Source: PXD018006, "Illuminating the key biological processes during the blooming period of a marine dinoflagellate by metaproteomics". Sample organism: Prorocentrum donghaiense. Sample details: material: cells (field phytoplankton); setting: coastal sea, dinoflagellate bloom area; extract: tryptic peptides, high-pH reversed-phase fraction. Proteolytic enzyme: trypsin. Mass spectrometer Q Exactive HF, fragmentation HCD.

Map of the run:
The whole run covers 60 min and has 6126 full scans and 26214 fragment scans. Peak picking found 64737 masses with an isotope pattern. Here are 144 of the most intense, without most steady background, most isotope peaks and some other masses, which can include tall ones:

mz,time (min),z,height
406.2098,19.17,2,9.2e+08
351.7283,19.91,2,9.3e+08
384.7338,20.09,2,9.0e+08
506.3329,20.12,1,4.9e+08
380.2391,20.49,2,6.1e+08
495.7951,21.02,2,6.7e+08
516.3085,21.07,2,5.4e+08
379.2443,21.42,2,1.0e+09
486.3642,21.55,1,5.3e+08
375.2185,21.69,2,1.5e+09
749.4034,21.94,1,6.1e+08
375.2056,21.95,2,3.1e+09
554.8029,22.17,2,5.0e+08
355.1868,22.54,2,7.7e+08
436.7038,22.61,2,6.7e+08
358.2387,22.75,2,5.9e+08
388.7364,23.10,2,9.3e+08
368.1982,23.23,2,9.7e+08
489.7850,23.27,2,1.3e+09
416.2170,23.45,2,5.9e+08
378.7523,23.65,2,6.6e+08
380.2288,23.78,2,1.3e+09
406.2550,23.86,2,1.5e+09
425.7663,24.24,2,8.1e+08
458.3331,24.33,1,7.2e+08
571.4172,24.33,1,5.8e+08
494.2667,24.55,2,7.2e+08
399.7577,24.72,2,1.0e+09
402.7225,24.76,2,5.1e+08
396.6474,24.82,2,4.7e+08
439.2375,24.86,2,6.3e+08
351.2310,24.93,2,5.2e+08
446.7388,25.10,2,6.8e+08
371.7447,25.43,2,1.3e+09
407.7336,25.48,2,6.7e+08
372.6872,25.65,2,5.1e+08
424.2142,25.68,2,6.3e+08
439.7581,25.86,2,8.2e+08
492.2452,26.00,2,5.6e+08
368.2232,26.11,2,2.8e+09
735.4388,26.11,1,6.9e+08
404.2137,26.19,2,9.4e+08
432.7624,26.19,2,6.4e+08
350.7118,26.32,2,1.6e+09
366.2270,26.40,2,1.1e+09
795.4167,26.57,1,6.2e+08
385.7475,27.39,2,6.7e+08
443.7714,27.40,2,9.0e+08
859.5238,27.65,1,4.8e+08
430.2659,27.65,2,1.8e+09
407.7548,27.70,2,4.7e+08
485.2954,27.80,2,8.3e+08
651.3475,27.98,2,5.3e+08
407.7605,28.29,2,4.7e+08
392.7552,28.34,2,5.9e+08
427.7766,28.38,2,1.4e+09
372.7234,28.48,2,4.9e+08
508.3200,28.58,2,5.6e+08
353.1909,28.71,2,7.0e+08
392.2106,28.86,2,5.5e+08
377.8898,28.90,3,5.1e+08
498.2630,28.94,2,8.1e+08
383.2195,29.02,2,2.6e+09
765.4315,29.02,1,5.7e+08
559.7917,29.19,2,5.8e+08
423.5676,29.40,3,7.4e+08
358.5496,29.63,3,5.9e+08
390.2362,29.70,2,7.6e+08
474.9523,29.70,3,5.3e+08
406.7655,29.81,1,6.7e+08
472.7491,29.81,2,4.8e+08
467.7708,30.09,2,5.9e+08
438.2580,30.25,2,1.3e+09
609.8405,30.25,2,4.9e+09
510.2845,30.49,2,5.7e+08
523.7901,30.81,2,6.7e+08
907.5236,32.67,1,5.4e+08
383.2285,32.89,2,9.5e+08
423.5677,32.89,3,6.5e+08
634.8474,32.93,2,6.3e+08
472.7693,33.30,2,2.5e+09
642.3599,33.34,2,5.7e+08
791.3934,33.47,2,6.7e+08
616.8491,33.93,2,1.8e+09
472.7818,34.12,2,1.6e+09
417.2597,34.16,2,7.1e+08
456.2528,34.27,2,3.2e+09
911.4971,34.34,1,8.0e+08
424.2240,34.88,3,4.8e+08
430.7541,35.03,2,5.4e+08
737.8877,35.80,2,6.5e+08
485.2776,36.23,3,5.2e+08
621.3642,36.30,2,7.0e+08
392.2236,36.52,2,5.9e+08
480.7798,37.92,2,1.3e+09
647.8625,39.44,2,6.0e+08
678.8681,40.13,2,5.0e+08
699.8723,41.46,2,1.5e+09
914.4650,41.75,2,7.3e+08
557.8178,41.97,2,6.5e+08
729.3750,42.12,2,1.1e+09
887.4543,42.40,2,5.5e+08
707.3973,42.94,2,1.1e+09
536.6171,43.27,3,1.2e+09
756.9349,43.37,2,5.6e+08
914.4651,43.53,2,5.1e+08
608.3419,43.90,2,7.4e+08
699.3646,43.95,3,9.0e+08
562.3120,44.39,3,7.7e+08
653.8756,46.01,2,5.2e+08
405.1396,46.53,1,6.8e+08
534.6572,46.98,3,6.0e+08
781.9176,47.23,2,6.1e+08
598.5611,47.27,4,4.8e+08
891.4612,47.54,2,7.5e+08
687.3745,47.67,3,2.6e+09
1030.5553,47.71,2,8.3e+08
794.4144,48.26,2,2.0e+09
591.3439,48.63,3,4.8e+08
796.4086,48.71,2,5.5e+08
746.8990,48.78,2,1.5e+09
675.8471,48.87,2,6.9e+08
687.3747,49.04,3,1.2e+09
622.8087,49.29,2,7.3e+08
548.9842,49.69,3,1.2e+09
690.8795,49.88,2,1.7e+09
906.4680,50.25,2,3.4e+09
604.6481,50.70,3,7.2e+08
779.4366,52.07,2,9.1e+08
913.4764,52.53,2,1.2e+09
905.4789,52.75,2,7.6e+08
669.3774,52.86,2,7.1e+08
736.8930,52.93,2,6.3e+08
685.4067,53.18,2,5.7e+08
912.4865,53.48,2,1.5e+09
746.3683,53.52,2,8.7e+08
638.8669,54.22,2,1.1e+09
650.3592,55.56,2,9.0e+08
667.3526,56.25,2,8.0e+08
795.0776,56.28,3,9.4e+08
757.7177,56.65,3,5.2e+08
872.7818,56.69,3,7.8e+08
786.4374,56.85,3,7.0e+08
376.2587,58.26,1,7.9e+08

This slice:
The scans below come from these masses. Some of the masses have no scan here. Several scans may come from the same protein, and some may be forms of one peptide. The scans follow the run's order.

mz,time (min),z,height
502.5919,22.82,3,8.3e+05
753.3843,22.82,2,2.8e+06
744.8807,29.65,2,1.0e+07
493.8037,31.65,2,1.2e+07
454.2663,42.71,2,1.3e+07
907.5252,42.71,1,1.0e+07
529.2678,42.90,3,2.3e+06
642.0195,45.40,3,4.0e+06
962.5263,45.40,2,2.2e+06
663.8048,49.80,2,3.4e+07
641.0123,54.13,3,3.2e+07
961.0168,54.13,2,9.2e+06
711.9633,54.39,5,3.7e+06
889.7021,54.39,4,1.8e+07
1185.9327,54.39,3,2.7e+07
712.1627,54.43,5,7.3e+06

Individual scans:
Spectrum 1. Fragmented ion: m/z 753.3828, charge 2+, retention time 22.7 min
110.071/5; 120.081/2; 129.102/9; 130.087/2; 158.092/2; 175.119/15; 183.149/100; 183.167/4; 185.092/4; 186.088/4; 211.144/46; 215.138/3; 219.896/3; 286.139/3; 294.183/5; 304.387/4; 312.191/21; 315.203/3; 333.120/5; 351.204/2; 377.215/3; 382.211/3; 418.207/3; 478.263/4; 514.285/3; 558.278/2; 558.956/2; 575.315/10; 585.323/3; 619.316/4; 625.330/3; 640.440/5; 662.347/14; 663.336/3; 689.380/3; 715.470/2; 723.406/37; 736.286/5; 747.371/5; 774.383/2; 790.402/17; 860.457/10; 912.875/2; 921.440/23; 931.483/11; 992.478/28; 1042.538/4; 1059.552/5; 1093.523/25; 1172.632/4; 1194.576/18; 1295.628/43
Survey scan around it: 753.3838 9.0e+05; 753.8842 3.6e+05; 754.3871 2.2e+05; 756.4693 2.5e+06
Assignments:
175.119,y1
619.316,y6
747.371,y7
860.457,y8
931.483,y9
1059.552,y10
1172.632,y11
186.088,b3
333.120,b4
1042.538,y10-NH3
158.092,a3
Sequence: GGAM[Oxidation]IQALQGQTGTR selected as M+1 (90%)

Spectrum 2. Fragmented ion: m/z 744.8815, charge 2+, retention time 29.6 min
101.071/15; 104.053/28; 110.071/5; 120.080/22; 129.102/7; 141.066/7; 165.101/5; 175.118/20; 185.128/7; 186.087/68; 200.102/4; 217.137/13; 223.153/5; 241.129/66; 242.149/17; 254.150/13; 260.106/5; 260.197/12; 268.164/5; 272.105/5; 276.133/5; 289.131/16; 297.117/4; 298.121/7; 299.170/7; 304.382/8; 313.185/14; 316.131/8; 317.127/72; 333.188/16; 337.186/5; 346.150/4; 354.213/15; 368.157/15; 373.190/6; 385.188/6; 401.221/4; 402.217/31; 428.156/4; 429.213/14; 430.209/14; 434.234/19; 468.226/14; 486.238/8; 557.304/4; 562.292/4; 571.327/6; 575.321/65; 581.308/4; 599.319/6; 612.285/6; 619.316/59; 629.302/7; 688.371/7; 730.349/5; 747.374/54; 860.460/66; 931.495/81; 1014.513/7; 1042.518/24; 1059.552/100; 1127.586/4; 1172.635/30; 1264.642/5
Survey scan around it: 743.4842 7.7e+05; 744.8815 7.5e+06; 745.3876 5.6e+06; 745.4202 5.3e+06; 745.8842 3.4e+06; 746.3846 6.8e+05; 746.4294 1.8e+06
Assignments:
175.118,y1
333.188,y3
434.234,y4
562.292,y5
619.316,y6
747.374,y7
860.460,y8
931.495,y9
1059.552,y10
1172.635,y11
186.087,b3
317.127,b4
430.209,b5
629.302,b7
730.349,y7-NH3
1042.518,y10-NH3
612.285,b7-NH3
289.131,a4
402.217,a5
185.128,AL internal
200.102,QA internal
242.149,IQ internal
260.106,GAM internal
299.170,LQG internal
313.185,IQA internal
373.190,MIQ internal
101.071,imm(Q)
104.053,imm(M)
Sequence: GGAMIQALQGQTGTR (99%)

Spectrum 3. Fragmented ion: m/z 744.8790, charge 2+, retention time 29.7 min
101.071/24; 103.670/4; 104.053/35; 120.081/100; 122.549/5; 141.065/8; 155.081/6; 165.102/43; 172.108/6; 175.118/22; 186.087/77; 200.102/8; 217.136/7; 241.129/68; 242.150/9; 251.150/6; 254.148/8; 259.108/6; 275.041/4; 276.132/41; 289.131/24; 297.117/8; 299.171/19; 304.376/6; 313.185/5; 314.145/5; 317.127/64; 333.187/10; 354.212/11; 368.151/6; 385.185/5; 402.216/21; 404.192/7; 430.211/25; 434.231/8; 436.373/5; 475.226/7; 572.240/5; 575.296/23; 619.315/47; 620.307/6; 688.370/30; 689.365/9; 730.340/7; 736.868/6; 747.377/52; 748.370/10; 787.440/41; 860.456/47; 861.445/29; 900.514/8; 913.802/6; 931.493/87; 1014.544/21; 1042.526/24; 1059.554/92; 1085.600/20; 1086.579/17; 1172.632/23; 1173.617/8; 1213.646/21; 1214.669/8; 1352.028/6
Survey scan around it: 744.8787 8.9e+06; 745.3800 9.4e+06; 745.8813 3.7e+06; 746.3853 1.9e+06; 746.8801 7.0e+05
The same precursor as scan 2 and at about the same time. Recurring here: that scan's y3, y4, y6, y7, y8, y9, y10 and y11.
Assignments:
175.118,y1
333.187,y3
434.231,y4
619.315,y6
747.377,y7
860.456,y8
931.493,y9
1059.554,y10
1172.632,y11
186.087,b3
317.127,b4
430.211,b5
730.340,y7-NH3
1042.526,y10-NH3
289.131,a4
402.216,a5
172.108,QA-CO internal
200.102,QA internal
242.150,IQ internal
299.171,LQG internal
313.185,IQA internal
314.145,QGQ internal
101.071,imm(Q)
104.053,imm(M)
Sequence: GGAMIQALQGQTGTR (90%)

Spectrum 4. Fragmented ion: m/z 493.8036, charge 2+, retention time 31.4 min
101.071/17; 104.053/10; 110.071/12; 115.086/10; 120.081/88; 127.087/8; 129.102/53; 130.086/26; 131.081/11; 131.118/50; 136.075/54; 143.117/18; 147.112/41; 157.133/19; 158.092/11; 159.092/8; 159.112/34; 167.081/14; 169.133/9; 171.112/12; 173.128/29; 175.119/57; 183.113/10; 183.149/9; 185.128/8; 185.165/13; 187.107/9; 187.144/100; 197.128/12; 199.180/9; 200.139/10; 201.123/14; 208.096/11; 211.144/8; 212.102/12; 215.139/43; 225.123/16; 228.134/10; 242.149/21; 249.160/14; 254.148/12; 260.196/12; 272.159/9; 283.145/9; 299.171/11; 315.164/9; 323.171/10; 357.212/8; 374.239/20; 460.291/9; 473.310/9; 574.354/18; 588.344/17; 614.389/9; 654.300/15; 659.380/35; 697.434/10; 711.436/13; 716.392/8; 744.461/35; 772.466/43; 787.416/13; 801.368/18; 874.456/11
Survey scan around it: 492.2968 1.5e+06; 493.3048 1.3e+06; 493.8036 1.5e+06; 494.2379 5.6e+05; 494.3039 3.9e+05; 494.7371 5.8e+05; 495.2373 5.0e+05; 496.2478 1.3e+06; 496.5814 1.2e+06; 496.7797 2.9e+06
Assignments:
175.119,y1
460.291,y4
588.344,y5
659.380,y6
772.466,y7
215.139,b2
158.092,y1-NH3
197.128,b2-H2O
187.144,a2
101.071,imm(Q)
Sequence: LTLAQLTAR (75%)

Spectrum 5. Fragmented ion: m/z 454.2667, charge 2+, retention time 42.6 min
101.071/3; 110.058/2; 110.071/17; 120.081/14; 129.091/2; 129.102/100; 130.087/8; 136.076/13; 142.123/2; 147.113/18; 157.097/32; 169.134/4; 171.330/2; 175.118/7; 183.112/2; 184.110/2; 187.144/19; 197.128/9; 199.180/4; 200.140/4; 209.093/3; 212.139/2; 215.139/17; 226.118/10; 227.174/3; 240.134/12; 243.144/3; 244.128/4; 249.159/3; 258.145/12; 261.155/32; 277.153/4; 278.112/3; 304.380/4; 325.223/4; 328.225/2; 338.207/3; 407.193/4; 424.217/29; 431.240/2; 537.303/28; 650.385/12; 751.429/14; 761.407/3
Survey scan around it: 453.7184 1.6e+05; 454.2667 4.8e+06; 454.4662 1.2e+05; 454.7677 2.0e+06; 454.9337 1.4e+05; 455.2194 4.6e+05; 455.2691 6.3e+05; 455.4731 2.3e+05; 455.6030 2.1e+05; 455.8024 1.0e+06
Assignments:
147.113,y1
261.155,y2
424.217,y3
537.303,y4
650.385,y5
751.429,y6
157.097,b1
258.145,b2
130.087,y1-NH3
243.144,y2-H2O
244.128,y2-NH3
407.193,y3-NH3
240.134,b2-H2O
129.102,a1
187.144,TI-CO internal
197.128,TI-H2O internal
199.180,IL-CO internal
215.139,TI internal
227.174,IL internal
249.159,LY-CO internal
277.153,LY internal
278.112,YN internal
328.225,TIL internal
136.076,imm(Y)
Sequence: [Carbamyl]-LTILYNK (90%)

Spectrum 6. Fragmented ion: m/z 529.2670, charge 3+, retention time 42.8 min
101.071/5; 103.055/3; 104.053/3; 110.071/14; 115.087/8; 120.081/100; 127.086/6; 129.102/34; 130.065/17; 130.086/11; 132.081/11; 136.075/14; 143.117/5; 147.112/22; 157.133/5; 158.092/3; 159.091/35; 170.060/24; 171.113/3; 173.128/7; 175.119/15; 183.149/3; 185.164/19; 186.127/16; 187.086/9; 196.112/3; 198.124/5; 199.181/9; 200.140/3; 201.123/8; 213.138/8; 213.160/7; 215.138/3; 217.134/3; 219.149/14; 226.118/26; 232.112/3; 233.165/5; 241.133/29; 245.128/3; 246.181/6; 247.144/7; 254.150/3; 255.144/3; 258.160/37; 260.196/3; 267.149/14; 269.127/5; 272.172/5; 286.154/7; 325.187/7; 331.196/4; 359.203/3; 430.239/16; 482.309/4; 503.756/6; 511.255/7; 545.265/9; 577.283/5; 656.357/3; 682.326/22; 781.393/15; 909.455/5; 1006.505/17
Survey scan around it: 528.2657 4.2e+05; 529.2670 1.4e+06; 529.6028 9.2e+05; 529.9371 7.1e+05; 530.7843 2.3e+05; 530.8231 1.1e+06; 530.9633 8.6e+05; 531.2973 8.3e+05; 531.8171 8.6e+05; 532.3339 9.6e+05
Assignments:
175.119,y1
272.172,y2
359.203,y3
430.239,y4
545.265,y5
682.326,y6
781.393,y7
909.455,y8
1006.505,y9
503.756,y9++
286.154,b2
158.092,y1-NH3
255.144,y2-NH3
258.160,a2
198.124,PQ-CO internal
217.134,FP-CO internal
219.149,VF-CO internal
226.118,PQ internal
245.128,FP internal
247.144,VF internal
325.187,PQV internal
101.071,imm(Q)
110.071,imm(H)
120.081,imm(F)
159.091,imm(W)
Sequence: WVFFPQVHDASPR (99%)

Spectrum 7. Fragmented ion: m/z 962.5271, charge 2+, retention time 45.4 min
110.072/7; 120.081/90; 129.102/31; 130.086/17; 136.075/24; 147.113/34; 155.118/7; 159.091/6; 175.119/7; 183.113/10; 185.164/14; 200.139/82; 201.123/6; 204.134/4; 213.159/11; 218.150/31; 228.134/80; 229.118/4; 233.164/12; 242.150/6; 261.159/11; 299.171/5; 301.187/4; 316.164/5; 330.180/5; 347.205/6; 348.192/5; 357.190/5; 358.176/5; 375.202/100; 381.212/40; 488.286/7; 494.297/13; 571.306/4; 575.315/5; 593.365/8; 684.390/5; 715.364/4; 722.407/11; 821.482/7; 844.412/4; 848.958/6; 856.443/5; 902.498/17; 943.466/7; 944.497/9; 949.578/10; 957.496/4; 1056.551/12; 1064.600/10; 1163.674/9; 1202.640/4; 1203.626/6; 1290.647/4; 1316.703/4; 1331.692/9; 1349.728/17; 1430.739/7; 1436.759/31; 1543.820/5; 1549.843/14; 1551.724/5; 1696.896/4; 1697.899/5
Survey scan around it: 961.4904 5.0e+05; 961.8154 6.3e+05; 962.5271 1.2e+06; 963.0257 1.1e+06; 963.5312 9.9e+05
Assignments:
147.113,y1
218.150,y2
381.212,y3
494.297,y4
593.365,y5
722.407,y6
821.482,y7
949.578,y8
1064.600,y9
1163.674,y10
1349.728,y12
1436.759,y13
1549.843,y14
848.958,y15++
228.134,b2
375.202,b3
488.286,b4
575.315,b5
1202.640,b11
1331.692,b12
1430.739,b13
1543.820,b14
129.102,y1-H2O
130.086,y1-NH3
201.123,y2-NH3
357.190,b3-H2O
358.176,b3-NH3
200.139,a2
347.205,a3
185.164,VI-CO internal
213.159,VI internal
229.118,EV internal
233.164,LF-CO internal
261.159,LF internal
330.180,FLS-H2O internal
348.192,FLS internal
120.081,imm(F)
136.075,imm(Y)
Sequence: NLFLSGEVDKVEVIYAK (99%)

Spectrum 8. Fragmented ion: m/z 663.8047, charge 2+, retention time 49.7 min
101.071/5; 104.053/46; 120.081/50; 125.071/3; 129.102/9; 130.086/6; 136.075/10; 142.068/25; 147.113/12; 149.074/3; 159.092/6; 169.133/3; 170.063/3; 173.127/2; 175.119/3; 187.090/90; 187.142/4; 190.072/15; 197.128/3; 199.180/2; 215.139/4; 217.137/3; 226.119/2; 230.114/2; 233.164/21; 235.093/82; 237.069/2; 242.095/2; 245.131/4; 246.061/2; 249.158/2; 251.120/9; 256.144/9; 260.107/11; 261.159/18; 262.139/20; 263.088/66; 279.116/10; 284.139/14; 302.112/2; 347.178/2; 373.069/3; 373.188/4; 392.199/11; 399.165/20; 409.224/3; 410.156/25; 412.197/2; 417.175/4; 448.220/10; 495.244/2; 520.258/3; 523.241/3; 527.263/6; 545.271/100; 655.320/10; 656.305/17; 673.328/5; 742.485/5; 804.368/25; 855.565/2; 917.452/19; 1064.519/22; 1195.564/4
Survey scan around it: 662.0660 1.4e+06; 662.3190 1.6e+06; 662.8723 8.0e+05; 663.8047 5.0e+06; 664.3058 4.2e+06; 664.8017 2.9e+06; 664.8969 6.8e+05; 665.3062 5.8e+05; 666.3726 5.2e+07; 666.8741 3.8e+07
Assignments:
147.113,y1
262.139,y2
448.220,y3
545.271,y4
673.328,y5
804.368,y6
917.452,y7
1064.519,y8
1195.564,y9
263.088,b2
410.156,b3
523.241,b4
129.102,y1-H2O
130.086,y1-NH3
527.263,y4-H2O
655.320,y5-H2O
656.305,y5-NH3
235.093,a2
495.244,a4
217.137,LM-CO internal
226.119,QP internal
233.164,FL-CO internal
245.131,LM internal
251.120,MF-CO internal
256.144,PW-CO internal
260.107,MQ internal
261.159,FL internal
279.116,MF internal
284.139,PW internal
302.112,WD internal
373.188,LMQ internal
392.199,MFL internal
399.165,PWD internal
412.197,QPW internal
520.258,FLMQ internal
101.071,imm(Q)
104.053,imm(M)
120.081,imm(F)
159.092,imm(W)
Sequence: MMFLMQPWDK (99%)

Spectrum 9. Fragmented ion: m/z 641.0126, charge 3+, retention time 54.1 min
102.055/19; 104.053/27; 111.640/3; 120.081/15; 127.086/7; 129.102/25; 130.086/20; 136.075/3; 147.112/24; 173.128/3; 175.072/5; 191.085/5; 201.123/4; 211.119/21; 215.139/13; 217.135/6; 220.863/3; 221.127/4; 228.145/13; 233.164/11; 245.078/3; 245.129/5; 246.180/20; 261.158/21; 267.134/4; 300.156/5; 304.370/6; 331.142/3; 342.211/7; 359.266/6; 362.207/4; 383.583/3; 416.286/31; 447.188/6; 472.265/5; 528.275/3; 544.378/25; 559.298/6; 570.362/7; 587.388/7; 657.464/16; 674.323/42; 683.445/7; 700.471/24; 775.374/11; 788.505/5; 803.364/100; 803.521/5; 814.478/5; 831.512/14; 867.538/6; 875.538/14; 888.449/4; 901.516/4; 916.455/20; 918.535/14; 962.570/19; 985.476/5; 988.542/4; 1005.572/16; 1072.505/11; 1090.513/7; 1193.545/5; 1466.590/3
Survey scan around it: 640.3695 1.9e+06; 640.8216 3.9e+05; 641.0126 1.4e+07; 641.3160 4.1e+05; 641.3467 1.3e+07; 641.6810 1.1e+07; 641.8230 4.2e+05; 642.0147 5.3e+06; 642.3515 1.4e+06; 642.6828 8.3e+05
Assignments:
147.112,y1
246.180,y2
359.266,y3
416.286,y4
587.388,y5
700.471,y6
831.512,y7
918.535,y8
1005.572,y9
228.145,b2
472.265,b4
559.298,b5
674.323,b6
803.364,b7
916.455,b8
1090.513,b10
129.102,y1-H2O
130.086,y1-NH3
570.362,y5-NH3
683.445,y6-NH3
814.478,y7-NH3
901.516,y8-NH3
988.542,y9-NH3
211.119,b2-NH3
985.476,b9-H2O
1072.505,b10-H2O
775.374,a7
888.449,a8
173.128,LS-CO internal
175.072,SS internal
201.123,LS internal
217.135,PF-CO internal
245.078,DE internal
245.129,PF internal
342.211,IK[Carbamyl]G internal
447.188,PFSD internal
102.055,imm(E)
104.053,imm(M)
120.081,imm(F)
Sequence: ARPFSDELSSMIK[Carbamyl]GLVK (90%)

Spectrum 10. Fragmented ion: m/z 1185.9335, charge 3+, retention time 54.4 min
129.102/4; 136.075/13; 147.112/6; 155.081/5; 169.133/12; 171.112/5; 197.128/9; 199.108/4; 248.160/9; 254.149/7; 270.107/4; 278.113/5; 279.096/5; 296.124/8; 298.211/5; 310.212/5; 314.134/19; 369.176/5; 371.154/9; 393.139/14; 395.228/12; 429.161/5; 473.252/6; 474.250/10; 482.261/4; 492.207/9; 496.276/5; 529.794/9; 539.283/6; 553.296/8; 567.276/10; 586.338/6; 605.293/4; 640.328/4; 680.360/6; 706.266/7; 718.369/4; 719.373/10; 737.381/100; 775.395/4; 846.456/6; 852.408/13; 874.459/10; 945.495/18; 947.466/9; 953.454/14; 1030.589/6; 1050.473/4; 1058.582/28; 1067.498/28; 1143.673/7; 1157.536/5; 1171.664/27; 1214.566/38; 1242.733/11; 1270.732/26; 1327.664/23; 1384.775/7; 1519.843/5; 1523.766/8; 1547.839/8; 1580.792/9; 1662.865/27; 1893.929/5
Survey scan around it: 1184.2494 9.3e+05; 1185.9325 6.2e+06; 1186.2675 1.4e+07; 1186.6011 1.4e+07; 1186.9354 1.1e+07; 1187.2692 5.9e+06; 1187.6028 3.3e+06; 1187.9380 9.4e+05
Assignments:
147.112,y1
248.160,y2
395.228,y3
496.276,y4
553.296,y5
640.328,y6
737.381,y7
852.408,y8
953.454,y9
1067.498,y10
1214.566,y11
1523.766,y14
1580.792,y15
1893.929,y18
947.466,y18++
474.250,b4
718.369,b6
775.395,b7
874.459,b8
945.495,b9
473.252,b9++
1058.582,b10
529.794,b10++
1171.664,b11
586.338,b11++
1270.732,b12
1384.775,b14
1547.839,b15
1662.865,b16
129.102,y1-H2O
719.373,y7-H2O
1050.473,y10-NH3
1030.589,a10
1143.673,a11
1242.733,a12
1519.843,a15
155.081,GP internal
169.133,PV-CO internal
171.112,VA internal
197.128,PV internal
199.108,PT internal
254.149,GPV internal
270.107,DGP internal
278.113,GGY internal
279.096,YD internal
296.124,DPT-H2O internal
298.211,ALL internal
310.212,PVL internal
314.134,DPT internal
369.176,DGPV internal
371.154,PTDG internal
393.139,GGYD internal
429.161,DPTD internal
567.276,PTDGPV internal
136.075,imm(Y)
Sequence: VMSRPFGVALLVGGYDPTDGPVLFNTDPSGTFTK (99%)

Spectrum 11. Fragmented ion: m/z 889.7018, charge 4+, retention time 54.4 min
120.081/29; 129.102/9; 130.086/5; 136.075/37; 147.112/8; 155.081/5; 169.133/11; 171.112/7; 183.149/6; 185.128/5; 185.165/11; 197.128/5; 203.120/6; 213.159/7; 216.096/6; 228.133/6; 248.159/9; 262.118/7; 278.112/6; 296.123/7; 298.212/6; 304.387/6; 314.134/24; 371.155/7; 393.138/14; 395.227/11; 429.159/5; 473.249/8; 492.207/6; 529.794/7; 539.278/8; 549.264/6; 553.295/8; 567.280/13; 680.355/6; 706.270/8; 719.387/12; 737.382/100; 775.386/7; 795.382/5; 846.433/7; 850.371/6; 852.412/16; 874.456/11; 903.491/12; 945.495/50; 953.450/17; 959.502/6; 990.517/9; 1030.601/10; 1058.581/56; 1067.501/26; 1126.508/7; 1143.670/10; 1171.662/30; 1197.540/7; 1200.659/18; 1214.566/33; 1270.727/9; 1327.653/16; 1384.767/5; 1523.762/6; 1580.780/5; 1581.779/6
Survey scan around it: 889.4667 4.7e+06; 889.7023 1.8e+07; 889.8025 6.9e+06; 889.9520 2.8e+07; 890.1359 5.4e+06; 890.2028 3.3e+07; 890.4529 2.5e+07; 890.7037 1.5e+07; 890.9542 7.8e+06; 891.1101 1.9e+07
The same neutral mass as scan 10, in a different charge state and at about the same time. The peaks in common include that scan's y5, y7, y8, y9, y10, y11, y14 and y15.
Assignments:
147.112,y1
248.159,y2
395.227,y3
553.295,y5
737.382,y7
852.412,y8
953.450,y9
1067.501,y10
1214.566,y11
1327.653,y12
1523.762,y14
1580.780,y15
775.386,b7
874.456,b8
945.495,b9
473.249,b9++
1058.581,b10
529.794,b10++
1171.662,b11
1270.727,b12
1384.767,b14
129.102,y1-H2O
130.086,y1-NH3
1197.540,y11-NH3
203.120,a2
1143.670,a11
155.081,GP internal
169.133,PV-CO internal
171.112,VA internal
185.128,AL internal
185.165,LV-CO internal
197.128,PV internal
213.159,LV internal
216.096,NT internal
228.133,GVA internal
262.118,FN internal
278.112,GGY internal
296.123,DPT-H2O internal
298.212,ALL internal
314.134,DPT internal
371.155,PTDG internal
393.138,GGYD internal
429.159,DPTD internal
120.081,imm(F)
136.075,imm(Y)
1581.779,y15 M+1
Sequence: VMSRPFGVALLVGGYDPTDGPVLFNTDPSGTFTK (99%)

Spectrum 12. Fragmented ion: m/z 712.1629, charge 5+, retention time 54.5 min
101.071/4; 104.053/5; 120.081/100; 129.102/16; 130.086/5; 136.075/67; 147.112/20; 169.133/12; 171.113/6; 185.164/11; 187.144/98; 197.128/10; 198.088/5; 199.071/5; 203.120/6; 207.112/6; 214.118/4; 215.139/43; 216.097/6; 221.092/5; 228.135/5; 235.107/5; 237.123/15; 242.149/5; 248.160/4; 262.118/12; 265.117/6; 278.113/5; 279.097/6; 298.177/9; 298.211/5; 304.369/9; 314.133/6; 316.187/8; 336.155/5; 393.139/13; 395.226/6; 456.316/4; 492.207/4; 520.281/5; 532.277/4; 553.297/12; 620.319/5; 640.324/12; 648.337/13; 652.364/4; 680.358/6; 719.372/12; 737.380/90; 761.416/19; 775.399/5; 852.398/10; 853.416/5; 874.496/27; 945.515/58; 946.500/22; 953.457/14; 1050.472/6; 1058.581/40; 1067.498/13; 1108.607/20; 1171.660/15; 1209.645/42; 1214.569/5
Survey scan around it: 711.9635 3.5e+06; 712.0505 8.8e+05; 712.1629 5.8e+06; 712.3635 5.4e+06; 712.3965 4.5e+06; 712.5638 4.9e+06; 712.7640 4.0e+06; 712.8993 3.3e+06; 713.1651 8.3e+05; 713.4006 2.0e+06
Assignments:
147.112,y1
248.160,y2
395.226,y3
553.297,y5
640.324,y6
737.380,y7
852.398,y8
953.457,y9
1067.498,y10
1214.569,y11
775.399,b7
1058.581,b10
1171.660,b11
129.102,y1-H2O
130.086,y1-NH3
719.372,y7-H2O
1050.472,y10-NH3
203.120,a2
169.133,PV-CO internal
171.113,VA internal
197.128,PV internal
198.088,NT-H2O internal
214.118,VGG internal
216.097,NT internal
221.092,GY internal
228.135,GVA internal
262.118,FN internal
278.113,GGY internal
279.097,YD internal
298.211,ALL internal
314.133,DPT internal
393.139,GGYD internal
104.053,imm(M)
120.081,imm(F)
136.075,imm(Y)
Sequence: VMSRPFGVALLVGGYDPTDGPVLFNTDPSGTFTK selected as M+1 (90%)

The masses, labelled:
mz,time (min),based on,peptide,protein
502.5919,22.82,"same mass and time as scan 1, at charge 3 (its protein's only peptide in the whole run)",GGAM[Oxidation]IQALQGQTGTR selected as M+1,K Homology domain-containing protein (A0ABN9W9C3) (rests on one peptide)
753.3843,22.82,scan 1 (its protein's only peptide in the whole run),GGAM[Oxidation]IQALQGQTGTR selected as M+1,K Homology domain-containing protein (A0ABN9W9C3) (rests on one peptide)
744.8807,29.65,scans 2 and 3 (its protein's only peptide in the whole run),GGAMIQALQGQTGTR,K Homology domain-containing protein (A0ABN9W9C3) (rests on one peptide)
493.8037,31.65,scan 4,LTLAQLTAR (uncertain),-
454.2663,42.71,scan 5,[Carbamyl]-LTILYNK,F-ATPase gamma subunit (A0ABN9S2D6)
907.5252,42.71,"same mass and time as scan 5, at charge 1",[Carbamyl]-LTILYNK,F-ATPase gamma subunit (A0ABN9S2D6)
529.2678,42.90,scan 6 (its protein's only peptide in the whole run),WVFFPQVHDASPR,Mannosyltransferase (A0ABN9SQF6) (rests on one peptide)
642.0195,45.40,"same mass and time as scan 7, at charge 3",NLFLSGEVDKVEVIYAK,F-ATPase gamma subunit (A0ABN9S2D6)
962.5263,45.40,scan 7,NLFLSGEVDKVEVIYAK,F-ATPase gamma subunit (A0ABN9S2D6)
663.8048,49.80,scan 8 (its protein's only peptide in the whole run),MMFLMQPWDK,tRNA synthetases class I catalytic domain-containing protein (A0ABN9PJ72) (rests on one peptide)
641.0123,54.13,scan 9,ARPFSDELSSMIK[Carbamyl]GLVK,F-ATPase gamma subunit (A0ABN9S2D6)
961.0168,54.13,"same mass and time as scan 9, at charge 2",ARPFSDELSSMIK[Carbamyl]GLVK,F-ATPase gamma subunit (A0ABN9S2D6)
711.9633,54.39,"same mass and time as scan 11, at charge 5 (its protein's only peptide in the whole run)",VMSRPFGVALLVGGYDPTDGPVLFNTDPSGTFTK,Proteasome alpha-type subunits domain-containing protein (A0ABN9RCJ1) (rests on one peptide)
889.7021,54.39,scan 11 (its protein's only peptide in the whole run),VMSRPFGVALLVGGYDPTDGPVLFNTDPSGTFTK,Proteasome alpha-type subunits domain-containing protein (A0ABN9RCJ1) (rests on one peptide)
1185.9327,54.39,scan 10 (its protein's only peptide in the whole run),VMSRPFGVALLVGGYDPTDGPVLFNTDPSGTFTK,Proteasome alpha-type subunits domain-containing protein (A0ABN9RCJ1) (rests on one peptide)
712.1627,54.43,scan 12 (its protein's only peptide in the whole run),VMSRPFGVALLVGGYDPTDGPVLFNTDPSGTFTK selected as M+1,Proteasome alpha-type subunits domain-containing protein (A0ABN9RCJ1) (rests on one peptide)

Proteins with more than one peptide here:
- Scans 5, 7 and 9: 3 peptides of F-ATPase gamma subunit (PCOR1329_LOCUS25921, A0ABN9S2D6, Prorocentrum cordatum). These scans cover residues 179-195, 304-320 and 433-439 of its 514 residues.